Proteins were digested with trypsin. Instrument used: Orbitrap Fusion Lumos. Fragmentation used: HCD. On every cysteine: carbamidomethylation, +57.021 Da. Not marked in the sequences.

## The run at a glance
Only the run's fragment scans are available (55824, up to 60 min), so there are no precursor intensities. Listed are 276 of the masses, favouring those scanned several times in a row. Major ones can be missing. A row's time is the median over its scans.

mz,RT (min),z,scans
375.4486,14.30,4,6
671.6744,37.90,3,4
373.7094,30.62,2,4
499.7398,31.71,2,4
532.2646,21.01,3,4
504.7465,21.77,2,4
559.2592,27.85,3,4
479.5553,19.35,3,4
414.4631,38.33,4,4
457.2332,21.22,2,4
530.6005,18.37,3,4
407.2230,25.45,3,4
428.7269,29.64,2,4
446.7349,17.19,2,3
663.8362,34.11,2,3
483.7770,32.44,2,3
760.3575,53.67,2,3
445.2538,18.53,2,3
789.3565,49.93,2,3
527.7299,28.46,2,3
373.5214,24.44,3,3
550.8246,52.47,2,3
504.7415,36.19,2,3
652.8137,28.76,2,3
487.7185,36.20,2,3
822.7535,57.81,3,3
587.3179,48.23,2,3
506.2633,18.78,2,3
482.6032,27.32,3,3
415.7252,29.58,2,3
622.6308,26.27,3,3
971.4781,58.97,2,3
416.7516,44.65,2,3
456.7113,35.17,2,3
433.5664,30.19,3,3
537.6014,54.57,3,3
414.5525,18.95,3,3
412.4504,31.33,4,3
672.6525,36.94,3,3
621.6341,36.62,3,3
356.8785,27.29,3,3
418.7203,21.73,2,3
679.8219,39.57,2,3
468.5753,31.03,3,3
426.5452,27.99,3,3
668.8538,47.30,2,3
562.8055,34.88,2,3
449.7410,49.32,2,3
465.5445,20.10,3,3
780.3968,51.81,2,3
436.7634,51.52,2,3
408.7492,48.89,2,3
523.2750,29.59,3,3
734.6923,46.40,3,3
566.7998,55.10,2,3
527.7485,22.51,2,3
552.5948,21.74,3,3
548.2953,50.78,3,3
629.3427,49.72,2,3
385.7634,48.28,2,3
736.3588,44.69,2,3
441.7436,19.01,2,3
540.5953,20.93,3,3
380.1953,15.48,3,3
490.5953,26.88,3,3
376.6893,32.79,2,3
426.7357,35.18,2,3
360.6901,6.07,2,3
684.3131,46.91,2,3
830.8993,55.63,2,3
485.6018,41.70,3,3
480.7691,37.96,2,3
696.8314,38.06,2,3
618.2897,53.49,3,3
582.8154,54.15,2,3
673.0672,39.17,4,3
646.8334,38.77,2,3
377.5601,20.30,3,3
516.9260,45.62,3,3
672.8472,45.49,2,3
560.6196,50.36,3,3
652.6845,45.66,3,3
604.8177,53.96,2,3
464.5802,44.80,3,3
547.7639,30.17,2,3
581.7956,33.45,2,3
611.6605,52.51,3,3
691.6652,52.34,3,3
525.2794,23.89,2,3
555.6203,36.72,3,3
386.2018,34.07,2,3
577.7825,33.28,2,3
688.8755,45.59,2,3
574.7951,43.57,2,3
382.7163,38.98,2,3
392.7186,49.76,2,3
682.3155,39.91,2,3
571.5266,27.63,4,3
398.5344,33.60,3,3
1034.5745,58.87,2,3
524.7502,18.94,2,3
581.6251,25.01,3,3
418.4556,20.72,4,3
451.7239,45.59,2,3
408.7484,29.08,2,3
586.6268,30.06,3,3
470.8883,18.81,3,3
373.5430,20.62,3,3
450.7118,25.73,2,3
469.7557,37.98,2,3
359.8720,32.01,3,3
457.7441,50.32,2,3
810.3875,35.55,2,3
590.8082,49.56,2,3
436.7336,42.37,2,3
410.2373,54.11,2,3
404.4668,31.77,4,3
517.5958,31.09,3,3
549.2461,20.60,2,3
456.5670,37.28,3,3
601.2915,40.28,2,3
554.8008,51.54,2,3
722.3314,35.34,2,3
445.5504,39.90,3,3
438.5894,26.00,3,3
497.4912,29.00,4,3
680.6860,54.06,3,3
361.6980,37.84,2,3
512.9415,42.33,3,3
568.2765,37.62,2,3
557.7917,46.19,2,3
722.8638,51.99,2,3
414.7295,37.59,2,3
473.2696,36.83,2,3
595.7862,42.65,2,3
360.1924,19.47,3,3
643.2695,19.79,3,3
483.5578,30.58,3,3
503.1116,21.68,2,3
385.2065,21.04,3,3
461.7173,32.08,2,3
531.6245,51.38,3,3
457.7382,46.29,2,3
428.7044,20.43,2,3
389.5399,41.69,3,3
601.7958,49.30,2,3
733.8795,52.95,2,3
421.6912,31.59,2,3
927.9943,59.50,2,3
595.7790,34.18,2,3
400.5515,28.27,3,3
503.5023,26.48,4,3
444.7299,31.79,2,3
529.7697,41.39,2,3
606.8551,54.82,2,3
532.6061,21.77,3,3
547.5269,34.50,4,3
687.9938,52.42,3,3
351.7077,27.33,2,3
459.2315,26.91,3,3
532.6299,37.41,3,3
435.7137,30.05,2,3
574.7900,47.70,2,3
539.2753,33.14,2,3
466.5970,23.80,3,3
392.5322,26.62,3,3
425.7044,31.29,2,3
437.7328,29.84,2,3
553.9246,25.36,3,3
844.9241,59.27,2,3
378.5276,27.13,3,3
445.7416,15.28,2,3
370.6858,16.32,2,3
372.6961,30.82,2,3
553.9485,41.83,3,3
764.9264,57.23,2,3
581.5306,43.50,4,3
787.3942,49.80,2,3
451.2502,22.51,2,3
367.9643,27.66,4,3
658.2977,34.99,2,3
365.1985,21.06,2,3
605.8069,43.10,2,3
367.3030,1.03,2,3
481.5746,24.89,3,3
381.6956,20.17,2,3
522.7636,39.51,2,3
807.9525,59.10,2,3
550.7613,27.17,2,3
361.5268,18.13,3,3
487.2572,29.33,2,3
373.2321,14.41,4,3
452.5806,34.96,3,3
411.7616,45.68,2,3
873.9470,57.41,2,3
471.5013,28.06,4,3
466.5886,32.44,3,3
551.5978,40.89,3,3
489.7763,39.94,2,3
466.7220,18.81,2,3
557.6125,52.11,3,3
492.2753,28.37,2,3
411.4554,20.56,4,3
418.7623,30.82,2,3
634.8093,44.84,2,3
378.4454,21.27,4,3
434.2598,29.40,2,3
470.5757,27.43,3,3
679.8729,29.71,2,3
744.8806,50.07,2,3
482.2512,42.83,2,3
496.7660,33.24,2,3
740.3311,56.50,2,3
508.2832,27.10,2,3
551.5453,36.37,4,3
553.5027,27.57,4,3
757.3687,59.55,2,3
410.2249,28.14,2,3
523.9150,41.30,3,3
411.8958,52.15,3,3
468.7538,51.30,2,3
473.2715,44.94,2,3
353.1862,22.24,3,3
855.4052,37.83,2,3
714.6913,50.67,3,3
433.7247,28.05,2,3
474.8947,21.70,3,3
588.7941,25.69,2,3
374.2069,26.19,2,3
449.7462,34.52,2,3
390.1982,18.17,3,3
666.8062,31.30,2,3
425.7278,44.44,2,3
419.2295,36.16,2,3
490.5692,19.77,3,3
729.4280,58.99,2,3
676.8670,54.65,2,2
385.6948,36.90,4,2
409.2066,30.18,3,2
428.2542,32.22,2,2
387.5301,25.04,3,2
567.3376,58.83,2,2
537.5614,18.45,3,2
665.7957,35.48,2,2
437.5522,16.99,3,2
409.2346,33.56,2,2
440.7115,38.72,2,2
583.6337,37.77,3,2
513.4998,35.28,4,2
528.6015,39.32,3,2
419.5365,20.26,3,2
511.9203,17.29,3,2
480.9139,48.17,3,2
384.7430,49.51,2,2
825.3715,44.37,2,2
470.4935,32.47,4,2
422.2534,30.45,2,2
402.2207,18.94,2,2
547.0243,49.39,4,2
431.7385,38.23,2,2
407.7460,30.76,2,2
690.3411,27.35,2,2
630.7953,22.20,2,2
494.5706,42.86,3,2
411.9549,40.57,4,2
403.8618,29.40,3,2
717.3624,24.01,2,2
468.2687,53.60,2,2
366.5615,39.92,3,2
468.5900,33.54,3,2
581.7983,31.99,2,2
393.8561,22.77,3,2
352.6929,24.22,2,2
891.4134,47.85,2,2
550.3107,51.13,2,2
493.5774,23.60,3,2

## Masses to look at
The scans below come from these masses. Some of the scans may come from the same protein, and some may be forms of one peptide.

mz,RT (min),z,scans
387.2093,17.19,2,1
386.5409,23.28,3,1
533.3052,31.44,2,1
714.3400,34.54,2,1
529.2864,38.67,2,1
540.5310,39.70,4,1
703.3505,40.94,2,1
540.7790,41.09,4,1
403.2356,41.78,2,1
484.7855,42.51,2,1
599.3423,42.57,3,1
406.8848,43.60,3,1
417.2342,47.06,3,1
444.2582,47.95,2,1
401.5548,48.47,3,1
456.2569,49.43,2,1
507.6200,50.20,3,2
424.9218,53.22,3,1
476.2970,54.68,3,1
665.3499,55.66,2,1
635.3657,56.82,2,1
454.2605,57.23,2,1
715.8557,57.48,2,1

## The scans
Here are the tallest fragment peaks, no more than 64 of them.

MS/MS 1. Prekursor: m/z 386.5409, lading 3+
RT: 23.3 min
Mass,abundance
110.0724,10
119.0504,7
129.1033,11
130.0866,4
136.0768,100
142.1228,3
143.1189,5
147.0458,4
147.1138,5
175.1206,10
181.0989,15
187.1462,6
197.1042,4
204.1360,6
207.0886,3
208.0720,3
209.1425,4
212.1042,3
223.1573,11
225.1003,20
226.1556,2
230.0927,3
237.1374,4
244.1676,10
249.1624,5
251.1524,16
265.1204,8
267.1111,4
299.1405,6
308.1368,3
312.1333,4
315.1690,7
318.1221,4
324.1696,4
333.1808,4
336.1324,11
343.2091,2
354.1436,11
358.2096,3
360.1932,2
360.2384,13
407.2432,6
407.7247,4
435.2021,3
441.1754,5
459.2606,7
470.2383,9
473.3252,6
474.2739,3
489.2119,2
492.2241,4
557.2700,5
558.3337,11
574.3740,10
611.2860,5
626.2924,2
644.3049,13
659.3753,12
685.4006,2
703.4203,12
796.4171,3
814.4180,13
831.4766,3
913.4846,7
Proposed peptide: YYQETLGKR, 99%
Peak annotations: 136.0768: immonium Y | 175.1206: y1 | 299.1405: a2 | 343.2091: y3-NH3 | 360.2384: y3 | 407.7247: y7-NH3++ | 473.3252: y4 | 574.3740: y5 | 685.4006: y6-H2O | 703.4203: y6 | 831.4766: y7

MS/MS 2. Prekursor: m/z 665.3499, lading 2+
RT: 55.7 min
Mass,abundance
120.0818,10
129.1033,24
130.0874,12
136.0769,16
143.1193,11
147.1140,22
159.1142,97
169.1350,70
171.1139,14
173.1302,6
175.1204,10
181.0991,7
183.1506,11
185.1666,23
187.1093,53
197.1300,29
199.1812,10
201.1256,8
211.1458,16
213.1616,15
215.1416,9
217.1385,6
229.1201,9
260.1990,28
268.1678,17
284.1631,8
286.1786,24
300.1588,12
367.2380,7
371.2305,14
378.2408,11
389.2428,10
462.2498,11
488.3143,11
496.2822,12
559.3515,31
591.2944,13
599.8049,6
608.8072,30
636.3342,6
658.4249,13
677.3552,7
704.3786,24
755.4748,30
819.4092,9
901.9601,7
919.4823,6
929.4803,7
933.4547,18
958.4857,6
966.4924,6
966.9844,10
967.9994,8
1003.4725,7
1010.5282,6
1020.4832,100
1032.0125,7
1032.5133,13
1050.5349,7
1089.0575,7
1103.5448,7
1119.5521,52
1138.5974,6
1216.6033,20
Proposed peptide: IPVSNDLETWR, 99%
Peak annotations: 175.1204: y1 | 183.1506: a2 | 211.1458: b2 | 284.1631: internal PVS | 462.2498: y3 | 591.2944: y4 | 599.8049: y10-H2O++ | 608.8072: y10++ | 704.3786: y5 | 819.4092: y6 | 933.4547: y7 | 1020.4832: y8 | 1119.5521: y9 | 1216.6033: y10

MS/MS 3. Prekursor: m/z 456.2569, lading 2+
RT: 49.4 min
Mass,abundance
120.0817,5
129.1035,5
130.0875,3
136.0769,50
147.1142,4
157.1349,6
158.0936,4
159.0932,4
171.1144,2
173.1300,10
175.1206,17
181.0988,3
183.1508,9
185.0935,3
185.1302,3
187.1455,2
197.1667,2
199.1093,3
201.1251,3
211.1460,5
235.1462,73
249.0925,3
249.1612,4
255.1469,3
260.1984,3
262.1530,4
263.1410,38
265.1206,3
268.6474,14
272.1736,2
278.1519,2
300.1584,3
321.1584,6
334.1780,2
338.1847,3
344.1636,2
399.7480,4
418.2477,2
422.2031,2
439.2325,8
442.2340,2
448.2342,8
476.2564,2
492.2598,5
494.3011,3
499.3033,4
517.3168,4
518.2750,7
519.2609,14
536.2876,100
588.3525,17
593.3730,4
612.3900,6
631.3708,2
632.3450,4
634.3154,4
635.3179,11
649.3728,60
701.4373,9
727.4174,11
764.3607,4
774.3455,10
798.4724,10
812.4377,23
Proposed peptide: VYLPTYR, 99%
Peak annotations: 136.0769: immonium Y | 158.0936: y1-NH3 | 171.1144: internal PT-CO | 175.1206: y1 | 181.0988: internal PT-H2O | 183.1508: internal LP-CO | 199.1093: internal PT | 211.1460: internal LP | 235.1462: a2 | 263.1410: b2 | 265.1206: internal TY | 268.6474: y4++ | 321.1584: y2-NH3 | 338.1847: y2 | 422.2031: y3-NH3 | 439.2325: y3 | 518.2750: y4-H2O | 519.2609: y4-NH3 | 536.2876: y4 | 632.3450: y5-NH3 | 649.3728: y5 | 812.4377: y6

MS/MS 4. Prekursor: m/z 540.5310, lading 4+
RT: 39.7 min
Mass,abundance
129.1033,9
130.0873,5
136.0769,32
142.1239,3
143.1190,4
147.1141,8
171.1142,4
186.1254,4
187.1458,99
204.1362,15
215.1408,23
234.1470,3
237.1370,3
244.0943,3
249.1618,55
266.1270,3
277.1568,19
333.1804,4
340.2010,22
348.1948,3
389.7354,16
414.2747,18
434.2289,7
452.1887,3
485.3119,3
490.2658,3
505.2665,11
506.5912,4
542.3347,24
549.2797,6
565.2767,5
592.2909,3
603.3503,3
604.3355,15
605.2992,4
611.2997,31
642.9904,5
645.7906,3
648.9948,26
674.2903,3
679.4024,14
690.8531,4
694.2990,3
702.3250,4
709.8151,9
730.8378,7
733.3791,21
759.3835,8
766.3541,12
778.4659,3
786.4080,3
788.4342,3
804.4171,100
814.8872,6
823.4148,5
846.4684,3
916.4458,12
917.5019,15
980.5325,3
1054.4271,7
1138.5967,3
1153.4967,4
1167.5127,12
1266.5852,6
Proposed peptide: TIIGEGAHNQGTSDVHGAPLGK, 99%
Peak annotations: 129.1033: y1-H2O | 130.0873: y1-NH3 | 143.1190: internal IG-CO | 147.1141: y1 | 171.1142: internal IG | 186.1254: y2-H2O | 187.1458: a2 | 204.1362: y2 | 215.1408: b2 | 237.1370: internal VH | 244.0943: internal GEG | 266.1270: internal GAH | 340.2010: y7++ | 389.7354: y8++ | 414.2747: y4 | 485.3119: y5 | 506.5912: y15+++ | 542.3347: y6 | 549.2797: y17+++ | 592.2909: y18+++ | 611.2997: y19+++ | 648.9948: y20+++ | 690.8531: y14++ | 759.3835: y15++ | 778.4659: y8 | 823.4148: y17++ | 916.4458: y19++ | 980.5325: y10 | 1138.5967: y12

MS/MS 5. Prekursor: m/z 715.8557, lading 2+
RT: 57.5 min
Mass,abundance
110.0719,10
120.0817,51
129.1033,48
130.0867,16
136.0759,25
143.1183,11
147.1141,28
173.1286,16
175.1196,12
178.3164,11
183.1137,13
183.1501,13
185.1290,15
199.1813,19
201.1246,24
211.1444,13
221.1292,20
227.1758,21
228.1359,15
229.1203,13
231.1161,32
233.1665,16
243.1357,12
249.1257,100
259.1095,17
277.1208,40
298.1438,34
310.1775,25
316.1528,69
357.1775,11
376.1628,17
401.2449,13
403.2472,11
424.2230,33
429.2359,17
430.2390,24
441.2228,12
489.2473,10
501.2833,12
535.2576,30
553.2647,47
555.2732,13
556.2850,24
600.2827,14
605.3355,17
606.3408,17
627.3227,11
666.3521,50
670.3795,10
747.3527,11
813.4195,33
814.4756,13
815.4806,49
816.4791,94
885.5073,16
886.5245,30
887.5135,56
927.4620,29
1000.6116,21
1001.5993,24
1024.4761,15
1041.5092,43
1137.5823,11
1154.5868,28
Proposed peptide: EFLNNFIENYK, 99%
Peak annotations: 120.0817: immonium F | 129.1033: y1-H2O | 130.0867: y1-NH3 | 136.0759: immonium Y | 147.1141: y1 | 249.1257: a2 | 259.1095: b2-H2O | 277.1208: b2 | 310.1775: y2 | 357.1775: internal IEN | 376.1628: internal NNF | 424.2230: y3 | 489.2473: internal FLNN | 535.2576: y4-H2O | 553.2647: y4 | 600.2827: b5-H2O | 666.3521: y5 | 747.3527: b6-H2O | 813.4195: y6 | 927.4620: y7 | 1024.4761: y8-NH3 | 1041.5092: y8 | 1154.5868: y9

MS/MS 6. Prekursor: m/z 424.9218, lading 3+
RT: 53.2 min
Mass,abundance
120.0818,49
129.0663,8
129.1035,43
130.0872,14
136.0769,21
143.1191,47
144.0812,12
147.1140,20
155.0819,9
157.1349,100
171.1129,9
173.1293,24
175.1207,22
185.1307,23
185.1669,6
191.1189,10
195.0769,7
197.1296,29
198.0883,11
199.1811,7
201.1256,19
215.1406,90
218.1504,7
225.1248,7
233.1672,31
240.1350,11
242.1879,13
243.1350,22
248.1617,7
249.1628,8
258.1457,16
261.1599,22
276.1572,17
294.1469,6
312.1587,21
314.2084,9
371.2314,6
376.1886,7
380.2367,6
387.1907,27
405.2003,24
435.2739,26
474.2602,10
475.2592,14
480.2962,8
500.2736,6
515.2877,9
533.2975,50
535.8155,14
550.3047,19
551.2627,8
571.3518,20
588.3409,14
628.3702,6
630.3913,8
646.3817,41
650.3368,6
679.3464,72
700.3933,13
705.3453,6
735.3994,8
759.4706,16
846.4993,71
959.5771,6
Proposed peptide: ALEISLIKEEK, 99%
Peak annotations: 129.1035: y1-H2O | 130.0872: y1-NH3 | 147.1140: y1 | 157.1349: a2 | 185.1307: b2 | 258.1457: y2-H2O | 276.1572: y2 | 314.2084: internal ISL | 371.2314: y6-H2O++ | 380.2367: y6++ | 387.1907: y3-H2O | 405.2003: y3 | 480.2962: y8++ | 500.2736: internal IKEE | 515.2877: y4-H2O | 533.2975: y4 | 535.8155: y9-H2O++ | 628.3702: y5-H2O | 646.3817: y5 | 759.4706: y6 | 846.4993: y7 | 959.5771: y8

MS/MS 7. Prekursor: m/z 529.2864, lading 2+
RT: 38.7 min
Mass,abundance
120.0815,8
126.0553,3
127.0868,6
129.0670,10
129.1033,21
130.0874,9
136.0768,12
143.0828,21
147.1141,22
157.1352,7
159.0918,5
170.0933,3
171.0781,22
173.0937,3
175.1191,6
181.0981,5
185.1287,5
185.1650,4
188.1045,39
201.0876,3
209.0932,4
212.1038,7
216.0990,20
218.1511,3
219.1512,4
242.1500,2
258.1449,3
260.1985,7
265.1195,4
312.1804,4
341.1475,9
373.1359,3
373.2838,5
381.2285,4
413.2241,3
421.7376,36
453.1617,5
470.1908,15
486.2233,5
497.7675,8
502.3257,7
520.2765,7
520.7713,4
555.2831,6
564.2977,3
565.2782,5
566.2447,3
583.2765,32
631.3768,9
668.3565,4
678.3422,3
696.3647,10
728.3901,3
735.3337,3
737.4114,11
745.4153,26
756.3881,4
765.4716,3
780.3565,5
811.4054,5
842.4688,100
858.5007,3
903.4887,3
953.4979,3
Proposed peptide: NTPNEELIK, 99%
Peak annotations: 129.1033: y1-H2O | 130.0874: y1-NH3 | 147.1141: y1 | 188.1045: a2 | 212.1038: internal PN | 216.0990: b2 | 260.1985: y2 | 341.1475: internal PNE | 373.1359: internal NEE | 373.2838: y3 | 413.2241: y7-NH3++ | 421.7376: y7++ | 470.1908: internal PNEE | 486.2233: internal NEEL | 502.3257: y4 | 520.2765: p-H2O++ | 520.7713: p-NH3++ | 583.2765: internal PNEEL | 631.3768: y5 | 696.3647: internal PNEELI | 728.3901: y6-NH3 | 745.4153: y6 | 780.3565: b7-H2O | 842.4688: y7

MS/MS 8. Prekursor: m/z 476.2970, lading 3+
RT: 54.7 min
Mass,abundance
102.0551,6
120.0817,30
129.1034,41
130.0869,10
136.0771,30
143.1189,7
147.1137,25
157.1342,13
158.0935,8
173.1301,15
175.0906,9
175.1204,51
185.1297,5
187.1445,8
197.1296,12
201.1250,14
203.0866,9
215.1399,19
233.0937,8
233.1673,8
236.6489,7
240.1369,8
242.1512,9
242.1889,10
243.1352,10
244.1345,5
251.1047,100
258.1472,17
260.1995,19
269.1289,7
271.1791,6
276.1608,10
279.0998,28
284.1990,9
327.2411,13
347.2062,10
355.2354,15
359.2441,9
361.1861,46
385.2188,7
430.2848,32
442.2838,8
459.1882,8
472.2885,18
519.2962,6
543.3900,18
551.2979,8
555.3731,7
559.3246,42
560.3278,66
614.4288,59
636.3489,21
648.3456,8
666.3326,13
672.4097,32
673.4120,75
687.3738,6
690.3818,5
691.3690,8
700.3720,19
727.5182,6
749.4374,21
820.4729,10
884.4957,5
Proposed peptide: LKQGQ(+0.98)SGIALGLIK, 60%; alternatively LKQ(+0.98)GQSGIALGLIK, 35%
Too few site-determining ions to place the modification firmly.
Peak annotations (first sequence): 129.1034: y1-H2O | 130.0869: y1-NH3 | 147.1137: y1 | 187.1445: y3++ | 242.1889: b2 | 260.1995: y2 | 519.2962: b11-NH3++ | 543.3900: y5 | 614.4288: y6 | 700.3720: b7 | 727.5182: y7 | 884.4957: b9

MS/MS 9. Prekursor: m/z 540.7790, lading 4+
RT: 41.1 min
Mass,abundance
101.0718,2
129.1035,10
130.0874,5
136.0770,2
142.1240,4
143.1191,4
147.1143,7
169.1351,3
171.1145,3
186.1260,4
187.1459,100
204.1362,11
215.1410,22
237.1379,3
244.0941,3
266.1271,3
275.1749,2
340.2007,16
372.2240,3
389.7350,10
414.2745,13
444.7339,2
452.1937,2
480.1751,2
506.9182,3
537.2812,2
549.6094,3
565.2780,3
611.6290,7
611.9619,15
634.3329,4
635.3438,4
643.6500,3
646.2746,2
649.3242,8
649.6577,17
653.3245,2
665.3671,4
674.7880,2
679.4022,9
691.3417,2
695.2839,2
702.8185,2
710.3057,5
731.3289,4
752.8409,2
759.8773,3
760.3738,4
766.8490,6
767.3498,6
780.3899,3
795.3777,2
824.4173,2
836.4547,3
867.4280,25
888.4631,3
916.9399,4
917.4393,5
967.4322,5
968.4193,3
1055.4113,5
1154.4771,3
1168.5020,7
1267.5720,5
Relative to scan 4, the neutral mass is about 0.99 Da heavier. Recurring here: that scan's b2, y1, y2, y4, y7++ and y8++. Moved by the same mass, divided by the ion's charge: scan 4's y14++ to 691.3417, y15++ to 759.8773, y15+++ to 506.9182, y17+++ to 549.6094, y19++ to 916.9399.
Proposed peptide: TIIGEGAHNQ(+0.98)GTSDVHGAPLGK, 65%; alternatively TIIGEGAHN(+0.98)QGTSDVHGAPLGK, 30%
Too few site-determining ions to place the modification firmly.
Peak annotations (first sequence): 129.1035: y1-H2O | 130.0874: y1-NH3 | 143.1191: internal IG-CO | 147.1143: y1 | 171.1145: internal IG | 186.1260: y2-H2O | 187.1459: a2 | 204.1362: y2 | 215.1410: b2 | 237.1379: internal VH | 244.0941: internal NQ(+0.98) | 266.1271: internal GAH | 340.2007: y7++ | 389.7350: y8++ | 414.2745: y4 | 452.1937: internal AHNQ(+0.98) | 506.9182: y15+++ | 549.6094: y17+++ | 611.6290: y19+++ | 611.9619: y19+++ M+1 | 649.3242: y20+++ | 649.6577: y20+++ M+1 | 679.4022: y7 | 691.3417: y14++ | 759.8773: y15++ | 760.3738: y15++ M+1 | 916.9399: y19++ | 917.4393: y19++ M+1

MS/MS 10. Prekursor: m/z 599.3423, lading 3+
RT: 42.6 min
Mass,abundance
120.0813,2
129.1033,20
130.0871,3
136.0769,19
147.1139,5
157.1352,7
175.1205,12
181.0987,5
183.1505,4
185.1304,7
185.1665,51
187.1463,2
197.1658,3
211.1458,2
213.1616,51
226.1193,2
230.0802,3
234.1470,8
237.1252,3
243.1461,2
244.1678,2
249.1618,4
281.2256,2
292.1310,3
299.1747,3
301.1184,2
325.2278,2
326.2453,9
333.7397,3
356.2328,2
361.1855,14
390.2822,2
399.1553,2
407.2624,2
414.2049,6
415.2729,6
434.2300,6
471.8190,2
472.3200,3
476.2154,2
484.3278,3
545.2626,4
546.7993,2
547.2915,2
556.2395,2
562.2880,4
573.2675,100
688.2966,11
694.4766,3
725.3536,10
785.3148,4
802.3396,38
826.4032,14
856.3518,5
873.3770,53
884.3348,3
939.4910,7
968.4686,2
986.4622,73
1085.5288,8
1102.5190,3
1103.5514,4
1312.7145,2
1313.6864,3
Proposed peptide: KINKPIYLTYQAESK, 90%
Peak annotations: 129.1033: y1-H2O | 130.0871: y1-NH3 | 136.0769: immonium Y | 147.1139: y1 | 234.1470: y2 | 356.2328: b3 | 434.2300: y4 | 484.3278: b4 | 545.2626: y5-NH3 | 562.2880: y5 | 725.3536: y6 | 826.4032: y7 | 939.4910: y8 | 1085.5288: y9-NH3
Likely also present: IVLANDPDADR/2 at m/z 599.81, with 175.1205: y1 | 213.1616: b2 | 326.2453: b3 | 361.1855: y3 | 476.2154: y4 | 573.2675: y5 | 688.2966: y6 | 802.3396: y7 | 873.3770: y8 | 986.4622: y9

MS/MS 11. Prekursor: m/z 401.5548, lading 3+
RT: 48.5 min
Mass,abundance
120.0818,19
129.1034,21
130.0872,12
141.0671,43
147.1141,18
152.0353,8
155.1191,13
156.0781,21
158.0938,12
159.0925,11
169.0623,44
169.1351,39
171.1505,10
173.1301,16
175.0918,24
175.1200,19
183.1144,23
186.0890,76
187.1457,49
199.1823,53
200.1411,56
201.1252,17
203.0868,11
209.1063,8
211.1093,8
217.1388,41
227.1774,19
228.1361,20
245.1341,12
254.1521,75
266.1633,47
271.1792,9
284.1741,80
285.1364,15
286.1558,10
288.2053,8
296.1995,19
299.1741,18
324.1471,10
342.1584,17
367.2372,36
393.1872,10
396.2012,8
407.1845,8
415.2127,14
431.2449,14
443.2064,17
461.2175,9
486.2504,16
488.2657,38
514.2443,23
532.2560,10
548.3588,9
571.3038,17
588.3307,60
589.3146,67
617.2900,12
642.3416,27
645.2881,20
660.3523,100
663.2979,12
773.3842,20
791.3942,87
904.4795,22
Proposed peptide: ANIIMATGFHK, 99%
Peak annotations: 120.0818: immonium F | 129.1034: y1-H2O | 130.0872: y1-NH3 | 147.1141: y1 | 158.0938: a2 | 169.0623: b2-NH3 | 175.0918: internal MA-CO | 186.0890: b2 | 199.1823: internal II-CO | 200.1411: internal NI-CO | 203.0868: internal MA | 217.1388: internal IM-CO | 227.1774: internal II | 228.1361: internal NI | 245.1341: internal IM | 266.1633: y2-H2O | 271.1792: a3 | 284.1741: y2 | 285.1364: internal FH | 286.1558: y5-H2O++ | 299.1741: b3 | 342.1584: internal GFH | 396.2012: y7++ | 431.2449: y3 | 443.2064: internal TGFH | 488.2657: y4 | 571.3038: y5-H2O | 589.3146: y5 | 642.3416: y6-H2O | 660.3523: y6 | 773.3842: y7-H2O | 791.3942: y7 | 904.4795: y8

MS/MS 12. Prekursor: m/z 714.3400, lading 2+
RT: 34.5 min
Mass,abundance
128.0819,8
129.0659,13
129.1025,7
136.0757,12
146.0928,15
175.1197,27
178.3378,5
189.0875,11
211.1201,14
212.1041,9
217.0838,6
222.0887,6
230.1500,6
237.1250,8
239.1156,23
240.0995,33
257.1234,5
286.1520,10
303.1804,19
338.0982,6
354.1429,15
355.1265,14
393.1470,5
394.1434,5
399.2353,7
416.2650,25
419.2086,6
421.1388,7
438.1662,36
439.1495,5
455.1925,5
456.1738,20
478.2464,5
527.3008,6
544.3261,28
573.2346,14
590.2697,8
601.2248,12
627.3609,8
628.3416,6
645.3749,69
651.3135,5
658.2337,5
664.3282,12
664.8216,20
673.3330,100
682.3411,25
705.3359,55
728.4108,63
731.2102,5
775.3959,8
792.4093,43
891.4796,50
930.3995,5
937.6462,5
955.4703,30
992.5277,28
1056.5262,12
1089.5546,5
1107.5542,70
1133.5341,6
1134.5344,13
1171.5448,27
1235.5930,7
Proposed peptide: QQDTYM(+15.99)TQLQR, 99%
Peak annotations: 136.0757: immonium Y | 175.1197: y1 | 189.0875: internal DT-CO | 217.0838: internal DT | 239.1156: b2-H2O | 240.0995: b2-NH3 | 257.1234: b2 | 286.1520: y2-NH3 | 303.1804: y2 | 354.1429: b3-H2O | 355.1265: b3-NH3 | 399.2353: y3-NH3 | 416.2650: y3 | 455.1925: b4-H2O | 456.1738: b4-NH3 | 478.2464: y7++ | 527.3008: y4-NH3 | 544.3261: y4 | 627.3609: y5-H2O | 628.3416: y5-NH3 | 645.3749: y5 | 682.3411: p-CH4SO++ | 705.3359: p-H2O++ | 728.4108: y6-CH4SO | 775.3959: y6-NH3 | 792.4093: y6 | 891.4796: y7-CH4SO | 955.4703: y7 | 992.5277: y8-CH4SO | 1056.5262: y8 | 1107.5542: y9-CH4SO | 1171.5448: y9

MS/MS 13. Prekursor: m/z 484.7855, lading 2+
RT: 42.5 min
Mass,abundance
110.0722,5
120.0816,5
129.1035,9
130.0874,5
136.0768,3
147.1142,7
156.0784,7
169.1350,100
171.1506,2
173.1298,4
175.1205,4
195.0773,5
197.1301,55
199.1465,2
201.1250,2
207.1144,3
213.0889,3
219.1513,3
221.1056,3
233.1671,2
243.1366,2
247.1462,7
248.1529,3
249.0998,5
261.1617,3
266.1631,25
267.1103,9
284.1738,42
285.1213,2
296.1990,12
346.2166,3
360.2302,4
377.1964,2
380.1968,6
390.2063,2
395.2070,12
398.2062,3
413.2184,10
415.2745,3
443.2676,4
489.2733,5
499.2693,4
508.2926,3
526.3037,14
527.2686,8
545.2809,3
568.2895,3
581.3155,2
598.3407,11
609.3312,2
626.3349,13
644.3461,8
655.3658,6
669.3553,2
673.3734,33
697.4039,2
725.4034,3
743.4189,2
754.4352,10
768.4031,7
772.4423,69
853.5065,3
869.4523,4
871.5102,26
Proposed peptide: PVVFLEHK, 99%
Peak annotations: 110.0722: immonium H | 120.0816: immonium F | 129.1035: y1-H2O | 130.0874: y1-NH3 | 147.1142: y1 | 169.1350: a2 | 171.1506: internal VV-CO | 197.1301: b2 | 199.1465: internal VV | 219.1513: internal VF-CO | 233.1671: internal FL-CO | 243.1366: internal LE | 247.1462: internal VF | 249.0998: internal EH-H2O | 261.1617: internal FL | 266.1631: y2-H2O | 267.1103: internal EH | 284.1738: y2 | 296.1990: b3 | 346.2166: internal VVF | 360.2302: internal VFL | 380.1968: internal LEH | 390.2063: internal FLE | 395.2070: y3-H2O | 413.2184: y3 | 415.2745: a4 | 443.2676: b4 | 489.2733: internal VFLE | 508.2926: y4-H2O | 526.3037: y4 | 527.2686: internal FLEH | 655.3658: y5-H2O | 673.3734: y5 | 754.4352: y6-H2O | 772.4423: y6 | 853.5065: y7-H2O | 871.5102: y7

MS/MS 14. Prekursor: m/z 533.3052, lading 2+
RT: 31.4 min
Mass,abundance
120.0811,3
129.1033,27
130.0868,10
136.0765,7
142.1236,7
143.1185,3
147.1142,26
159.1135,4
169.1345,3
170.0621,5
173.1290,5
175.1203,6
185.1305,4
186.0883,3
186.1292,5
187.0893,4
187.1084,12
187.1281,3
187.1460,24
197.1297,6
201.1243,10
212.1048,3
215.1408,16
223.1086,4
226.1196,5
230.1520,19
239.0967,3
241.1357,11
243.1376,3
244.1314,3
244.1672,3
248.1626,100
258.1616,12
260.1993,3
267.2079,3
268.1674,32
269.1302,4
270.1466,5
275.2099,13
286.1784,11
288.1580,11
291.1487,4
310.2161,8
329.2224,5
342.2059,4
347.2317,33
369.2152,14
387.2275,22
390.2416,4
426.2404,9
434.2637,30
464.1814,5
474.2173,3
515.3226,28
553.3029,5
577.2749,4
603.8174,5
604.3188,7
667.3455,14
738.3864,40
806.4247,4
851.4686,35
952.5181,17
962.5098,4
Proposed peptide: LTIANYDKK, 99%
Peak annotations: 129.1033: y1-H2O | 130.0868: y1-NH3 | 136.0765: immonium Y | 147.1142: y1 | 187.1460: a2 | 197.1297: b2-H2O | 215.1408: b2 | 268.1674: internal TIA-H2O | 275.2099: y2 | 286.1784: internal TIA | 310.2161: b3-H2O | 390.2416: y3 | 426.2404: y7++ | 464.1814: internal ANYD | 553.3029: y4 | 667.3455: y5 | 738.3864: y6 | 851.4686: y7 | 952.5181: y8

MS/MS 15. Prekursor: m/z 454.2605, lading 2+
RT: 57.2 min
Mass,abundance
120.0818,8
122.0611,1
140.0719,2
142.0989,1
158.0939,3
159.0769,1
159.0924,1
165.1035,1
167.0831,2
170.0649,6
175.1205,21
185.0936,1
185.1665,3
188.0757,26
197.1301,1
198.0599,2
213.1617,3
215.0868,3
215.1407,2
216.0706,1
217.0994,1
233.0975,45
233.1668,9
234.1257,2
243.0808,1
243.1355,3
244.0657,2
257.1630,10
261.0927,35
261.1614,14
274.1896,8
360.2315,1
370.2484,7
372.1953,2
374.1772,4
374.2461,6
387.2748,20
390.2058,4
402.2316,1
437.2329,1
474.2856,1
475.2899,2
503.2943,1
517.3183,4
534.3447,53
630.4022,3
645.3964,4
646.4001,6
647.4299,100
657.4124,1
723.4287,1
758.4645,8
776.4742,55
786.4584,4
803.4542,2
Proposed peptide: MELFLVR, 99%
Peak annotations: 120.0818: immonium F | 158.0939: y1-NH3 | 175.1205: y1 | 185.1665: internal LV-CO | 213.1617: internal LV | 215.1407: internal EL-CO | 233.0975: a2 | 233.1668: internal LF-CO | 243.0808: b2-H2O | 243.1355: internal EL | 257.1630: y2-NH3 | 261.0927: b2 | 261.1614: internal LF | 274.1896: y2 | 360.2315: internal FLV | 370.2484: y3-NH3 | 372.1953: internal ELF-H2O | 374.1772: b3 | 374.2461: internal LFL | 387.2748: y3 | 390.2058: internal ELF | 503.2943: internal ELFL | 517.3183: y4-NH3 | 534.3447: y4 | 630.4022: y5-NH3 | 647.4299: y5 | 758.4645: y6-H2O | 776.4742: y6

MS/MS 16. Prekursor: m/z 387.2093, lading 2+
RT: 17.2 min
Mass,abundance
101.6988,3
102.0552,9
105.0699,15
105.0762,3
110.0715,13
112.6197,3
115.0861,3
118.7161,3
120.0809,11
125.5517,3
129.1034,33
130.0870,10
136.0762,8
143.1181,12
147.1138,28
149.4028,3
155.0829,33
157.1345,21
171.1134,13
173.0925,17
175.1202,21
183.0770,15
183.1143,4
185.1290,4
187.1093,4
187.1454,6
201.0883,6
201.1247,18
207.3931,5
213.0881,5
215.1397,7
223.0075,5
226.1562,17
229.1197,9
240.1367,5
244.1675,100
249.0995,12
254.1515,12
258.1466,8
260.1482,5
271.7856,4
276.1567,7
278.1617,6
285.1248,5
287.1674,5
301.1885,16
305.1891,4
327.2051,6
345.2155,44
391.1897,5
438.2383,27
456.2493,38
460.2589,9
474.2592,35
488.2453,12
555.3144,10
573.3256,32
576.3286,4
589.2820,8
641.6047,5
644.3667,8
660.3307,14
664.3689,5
Proposed peptide: EAVETPK, 99%
Peak annotations: 102.0552: a1 | 129.1034: y1-H2O | 130.0870: y1-NH3 | 143.1181: internal AV-CO | 147.1138: y1 | 171.1134: internal AV | 173.0925: a2 | 183.0770: b2-H2O | 201.0883: b2 | 226.1562: y2-H2O | 229.1197: y4-NH3++ | 244.1675: y2 | 278.1617: y5-H2O++ | 287.1674: y5++ | 327.2051: y3-H2O | 345.2155: y3 | 456.2493: y4-H2O | 474.2592: y4 | 555.3144: y5-H2O | 573.3256: y5 | 644.3667: y6

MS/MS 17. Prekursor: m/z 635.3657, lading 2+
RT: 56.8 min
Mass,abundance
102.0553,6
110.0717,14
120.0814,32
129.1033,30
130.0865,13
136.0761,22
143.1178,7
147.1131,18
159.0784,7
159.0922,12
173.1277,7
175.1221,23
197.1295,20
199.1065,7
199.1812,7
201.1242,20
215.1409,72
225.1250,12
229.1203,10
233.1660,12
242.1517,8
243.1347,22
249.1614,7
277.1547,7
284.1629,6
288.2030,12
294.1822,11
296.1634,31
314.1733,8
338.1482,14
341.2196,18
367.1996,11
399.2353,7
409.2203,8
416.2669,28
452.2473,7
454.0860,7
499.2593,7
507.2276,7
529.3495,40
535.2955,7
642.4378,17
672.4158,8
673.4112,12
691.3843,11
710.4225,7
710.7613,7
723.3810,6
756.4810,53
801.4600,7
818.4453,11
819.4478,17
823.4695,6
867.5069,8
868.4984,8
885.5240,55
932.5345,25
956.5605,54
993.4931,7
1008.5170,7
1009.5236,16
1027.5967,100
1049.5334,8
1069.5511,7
Proposed peptide: EIAAENLIQLR, 99%
Peak annotations: 102.0553: a1 | 175.1221: y1 | 215.1409: a2 | 225.1250: b2-H2O | 242.1517: internal IQ | 243.1347: b2 | 288.2030: y2 | 296.1634: b3-H2O | 314.1733: b3 | 341.2196: internal NLI | 367.1996: b4-H2O | 399.2353: y3-NH3 | 416.2669: y3 | 529.3495: y4 | 642.4378: y5 | 723.3810: b7-H2O | 756.4810: y6 | 867.5069: y7-H2O | 868.4984: y7-NH3 | 885.5240: y7 | 956.5605: y8 | 1027.5967: y9

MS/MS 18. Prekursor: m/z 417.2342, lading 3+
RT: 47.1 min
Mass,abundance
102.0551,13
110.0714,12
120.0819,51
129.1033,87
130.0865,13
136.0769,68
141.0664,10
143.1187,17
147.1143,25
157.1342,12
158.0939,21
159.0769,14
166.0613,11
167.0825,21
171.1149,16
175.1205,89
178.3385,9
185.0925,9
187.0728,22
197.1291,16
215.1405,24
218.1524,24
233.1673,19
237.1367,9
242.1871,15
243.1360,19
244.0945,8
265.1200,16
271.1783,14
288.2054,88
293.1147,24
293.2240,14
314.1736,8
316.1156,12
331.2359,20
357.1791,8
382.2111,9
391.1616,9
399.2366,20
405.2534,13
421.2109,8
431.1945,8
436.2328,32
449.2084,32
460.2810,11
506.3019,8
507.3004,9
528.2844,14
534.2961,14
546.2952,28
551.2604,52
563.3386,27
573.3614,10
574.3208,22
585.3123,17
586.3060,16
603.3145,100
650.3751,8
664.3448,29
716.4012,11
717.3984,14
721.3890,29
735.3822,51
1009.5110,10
Proposed peptide: LKYEIGEEIR, 98%
Peak annotations: 102.0551: immonium E | 136.0769: immonium Y | 158.0939: y1-NH3 | 175.1205: y1 | 242.1871: b2 | 271.1783: y2-NH3 | 288.2054: y2 | 316.1156: internal GEE | 399.2366: y3-H2O | 405.2534: b3 | 421.2109: internal KYE | 506.3019: a4 | 528.2844: y4-H2O | 534.2961: b4 | 546.2952: y4 | 603.3145: y5 | 716.4012: y6

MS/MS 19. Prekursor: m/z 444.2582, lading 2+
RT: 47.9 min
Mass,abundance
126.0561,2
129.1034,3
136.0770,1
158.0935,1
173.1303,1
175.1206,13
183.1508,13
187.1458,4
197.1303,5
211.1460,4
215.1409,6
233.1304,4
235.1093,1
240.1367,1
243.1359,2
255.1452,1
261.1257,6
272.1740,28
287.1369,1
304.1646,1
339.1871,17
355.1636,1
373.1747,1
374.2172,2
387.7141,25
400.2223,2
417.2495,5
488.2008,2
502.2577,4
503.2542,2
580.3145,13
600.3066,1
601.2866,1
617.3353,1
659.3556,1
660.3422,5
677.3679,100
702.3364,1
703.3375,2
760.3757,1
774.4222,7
Proposed peptide: LPPYLER, 99%
Peak annotations: 136.0770: immonium Y | 158.0935: y1-NH3 | 175.1206: y1 | 183.1508: a2 | 211.1460: b2 | 215.1409: internal LE-CO | 233.1304: internal PY-CO | 243.1359: internal LE | 261.1257: internal PY | 287.1369: y2-NH3 | 304.1646: y2 | 339.1871: y5++ | 387.7141: y6++ | 400.2223: y3-NH3 | 417.2495: y3 | 503.2542: internal PYLE | 580.3145: y4 | 600.3066: internal PPYLE | 659.3556: y5-H2O | 660.3422: y5-NH3 | 677.3679: y5 | 774.4222: y6

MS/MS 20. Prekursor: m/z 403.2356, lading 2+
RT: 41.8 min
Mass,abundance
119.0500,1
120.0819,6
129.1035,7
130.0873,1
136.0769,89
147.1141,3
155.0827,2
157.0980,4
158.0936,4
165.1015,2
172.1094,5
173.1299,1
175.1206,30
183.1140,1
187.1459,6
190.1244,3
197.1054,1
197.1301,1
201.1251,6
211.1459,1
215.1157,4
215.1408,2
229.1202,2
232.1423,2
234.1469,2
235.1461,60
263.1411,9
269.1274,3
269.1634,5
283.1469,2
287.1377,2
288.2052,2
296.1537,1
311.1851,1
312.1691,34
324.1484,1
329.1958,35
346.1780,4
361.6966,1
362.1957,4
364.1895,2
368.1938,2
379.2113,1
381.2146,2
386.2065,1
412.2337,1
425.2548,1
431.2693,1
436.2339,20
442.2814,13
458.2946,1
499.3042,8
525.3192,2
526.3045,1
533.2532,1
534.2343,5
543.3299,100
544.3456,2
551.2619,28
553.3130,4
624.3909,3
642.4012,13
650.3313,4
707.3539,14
Proposed peptide: YVTLPGR, 99%
Peak annotations: 136.0769: immonium Y | 155.0827: internal PG | 158.0936: y1-NH3 | 173.1299: internal VT-CO | 175.1206: y1 | 183.1140: internal VT-H2O | 187.1459: internal TL-CO | 197.1301: internal TL-H2O | 201.1251: internal VT | 211.1459: internal LP | 215.1157: y2-NH3 | 215.1408: internal TL | 232.1423: y2 | 235.1461: a2 | 263.1411: b2 | 311.1851: y3-H2O | 312.1691: y3-NH3 | 329.1958: y3 | 346.1780: b3-H2O | 364.1895: b3 | 425.2548: y4-NH3 | 442.2814: y4 | 525.3192: y5-H2O | 526.3045: y5-NH3 | 543.3299: y5 | 624.3909: y6-H2O | 642.4012: y6

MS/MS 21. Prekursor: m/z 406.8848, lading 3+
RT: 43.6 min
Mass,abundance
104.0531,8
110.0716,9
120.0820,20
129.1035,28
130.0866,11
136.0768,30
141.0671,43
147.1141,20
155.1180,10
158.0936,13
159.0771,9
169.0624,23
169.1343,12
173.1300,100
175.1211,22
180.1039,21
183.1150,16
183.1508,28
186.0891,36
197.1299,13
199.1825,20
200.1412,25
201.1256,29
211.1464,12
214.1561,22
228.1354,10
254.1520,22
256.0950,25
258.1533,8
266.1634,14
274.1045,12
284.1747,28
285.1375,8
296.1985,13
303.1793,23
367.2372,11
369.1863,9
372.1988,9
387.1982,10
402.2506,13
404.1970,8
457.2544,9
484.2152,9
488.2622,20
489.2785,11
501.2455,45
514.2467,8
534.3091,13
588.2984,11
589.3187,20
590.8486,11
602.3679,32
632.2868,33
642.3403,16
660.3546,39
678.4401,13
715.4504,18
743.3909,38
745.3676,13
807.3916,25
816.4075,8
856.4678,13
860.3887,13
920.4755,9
Relative to scan 11, the neutral mass is about 15.99 Da heavier. The peaks in common include scan 11's b2, y1, y2, y4, y5 and y6. Moved by the same mass, divided by the ion's charge: that scan's y7 to 807.3916, y7++ to 404.1970, y8 to 920.4755.
Proposed peptide: ANIIM(+15.99)ATGFHK, 99%
Peak annotations: 104.0531: immonium M | 110.0716: immonium H | 120.0820: immonium F | 129.1035: y1-H2O | 130.0866: y1-NH3 | 147.1141: y1 | 158.0936: a2 | 169.0624: b2-NH3 | 186.0891: b2 | 266.1634: y2-H2O | 284.1747: y2 | 372.1988: y7-CH4SO++ | 404.1970: y7++ | 488.2622: y4 | 589.3187: y5 | 642.3403: y6-H2O | 660.3546: y6 | 743.3909: y7-CH4SO | 807.3916: y7 | 920.4755: y8

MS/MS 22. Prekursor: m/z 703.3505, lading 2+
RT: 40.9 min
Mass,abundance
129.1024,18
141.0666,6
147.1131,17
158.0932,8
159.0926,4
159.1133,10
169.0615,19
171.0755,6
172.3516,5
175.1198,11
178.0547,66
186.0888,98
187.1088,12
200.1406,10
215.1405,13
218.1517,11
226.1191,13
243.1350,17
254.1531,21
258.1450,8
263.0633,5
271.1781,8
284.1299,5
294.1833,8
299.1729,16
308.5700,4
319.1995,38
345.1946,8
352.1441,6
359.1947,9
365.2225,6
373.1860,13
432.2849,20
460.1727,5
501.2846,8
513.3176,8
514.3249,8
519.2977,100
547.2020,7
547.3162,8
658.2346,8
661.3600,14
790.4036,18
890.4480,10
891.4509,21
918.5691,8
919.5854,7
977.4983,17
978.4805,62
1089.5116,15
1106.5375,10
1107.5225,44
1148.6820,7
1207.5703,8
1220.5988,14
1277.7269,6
Proposed peptide: ANIESTENN(+0.98)ITAK, 90%; alternatively ANIESTEN(+0.98)NITAK, 10%
Too few site-determining ions to place the modification firmly.
Peak annotations (first sequence): 129.1024: y1-H2O | 147.1131: y1 | 158.0932: a2 | 169.0615: b2-NH3 | 186.0888: b2 | 200.1406: y2-H2O | 215.1405: internal IT | 218.1517: y2 | 243.1350: internal IE | 271.1781: a3 | 299.1729: b3 | 319.1995: y3 | 432.2849: y4 | 460.1727: internal TENN(+0.98) | 547.3162: y5 | 661.3600: y6 | 790.4036: y7 | 891.4509: y8 | 978.4805: y9 | 1089.5116: y10-H2O | 1107.5225: y10 | 1220.5988: y11

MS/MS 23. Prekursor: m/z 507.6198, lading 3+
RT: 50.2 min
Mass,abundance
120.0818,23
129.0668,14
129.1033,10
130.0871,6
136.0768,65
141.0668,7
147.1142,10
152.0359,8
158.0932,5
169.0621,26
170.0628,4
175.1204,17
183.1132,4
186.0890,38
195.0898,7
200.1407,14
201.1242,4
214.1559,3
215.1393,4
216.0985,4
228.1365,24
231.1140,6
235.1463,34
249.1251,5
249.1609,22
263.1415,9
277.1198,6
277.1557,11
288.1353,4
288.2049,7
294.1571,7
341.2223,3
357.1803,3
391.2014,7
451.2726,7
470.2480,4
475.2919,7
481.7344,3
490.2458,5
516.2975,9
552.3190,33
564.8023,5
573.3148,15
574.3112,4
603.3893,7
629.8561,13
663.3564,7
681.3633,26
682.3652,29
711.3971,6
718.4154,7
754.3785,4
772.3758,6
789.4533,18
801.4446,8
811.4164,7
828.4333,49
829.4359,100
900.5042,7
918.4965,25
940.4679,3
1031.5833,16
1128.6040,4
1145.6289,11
Proposed peptide: VYINLEADKNTIK, 99%
Peak annotations: 129.1033: y1-H2O | 130.0871: y1-NH3 | 136.0768: immonium Y | 147.1142: y1 | 235.1463: a2 | 263.1415: b2 | 341.2223: internal INL | 357.1803: internal NLE | 391.2014: internal YIN | 475.2919: y4 | 516.2975: y9++ | 564.8023: y10-NH3++ | 573.3148: y10++ | 603.3893: y5 | 629.8561: y11++ | 711.3971: y12++ | 718.4154: y6 | 789.4533: y7 | 918.4965: y8 | 1031.5833: y9 | 1128.6040: y10-NH3 | 1145.6289: y10
Likely also present: GQFETYLR/2 at m/z 507.26, with 175.1204: y1 | 186.0890: b2 | 288.2049: y2 | 451.2726: y3 | 552.3190: y4 | 681.3633: y5 | 828.4333: y6

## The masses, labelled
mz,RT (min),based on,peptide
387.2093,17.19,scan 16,EAVETPK
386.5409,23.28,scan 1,YYQETLGKR
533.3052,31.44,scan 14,LTIANYDKK
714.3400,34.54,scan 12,QQDTYM(+15.99)TQLQR
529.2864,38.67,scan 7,NTPNEELIK
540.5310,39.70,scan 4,TIIGEGAHNQGTSDVHGAPLGK
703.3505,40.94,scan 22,ANIESTENN(+0.98)ITAK (site uncertain)
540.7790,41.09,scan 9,TIIGEGAHNQ(+0.98)GTSDVHGAPLGK (site uncertain)
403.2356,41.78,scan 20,YVTLPGR
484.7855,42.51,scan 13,PVVFLEHK
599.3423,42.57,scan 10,KINKPIYLTYQAESK
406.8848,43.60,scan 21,ANIIM(+15.99)ATGFHK
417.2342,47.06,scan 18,LKYEIGEEIR
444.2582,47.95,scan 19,LPPYLER
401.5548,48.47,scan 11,ANIIMATGFHK
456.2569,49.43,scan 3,VYLPTYR
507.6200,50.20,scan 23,VYINLEADKNTIK
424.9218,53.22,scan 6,ALEISLIKEEK
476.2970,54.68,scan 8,LKQGQ(+0.98)SGIALGLIK (site uncertain)
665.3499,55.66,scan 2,IPVSNDLETWR
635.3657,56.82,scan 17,EIAAENLIQLR
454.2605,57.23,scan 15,MELFLVR
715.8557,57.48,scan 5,EFLNNFIENYK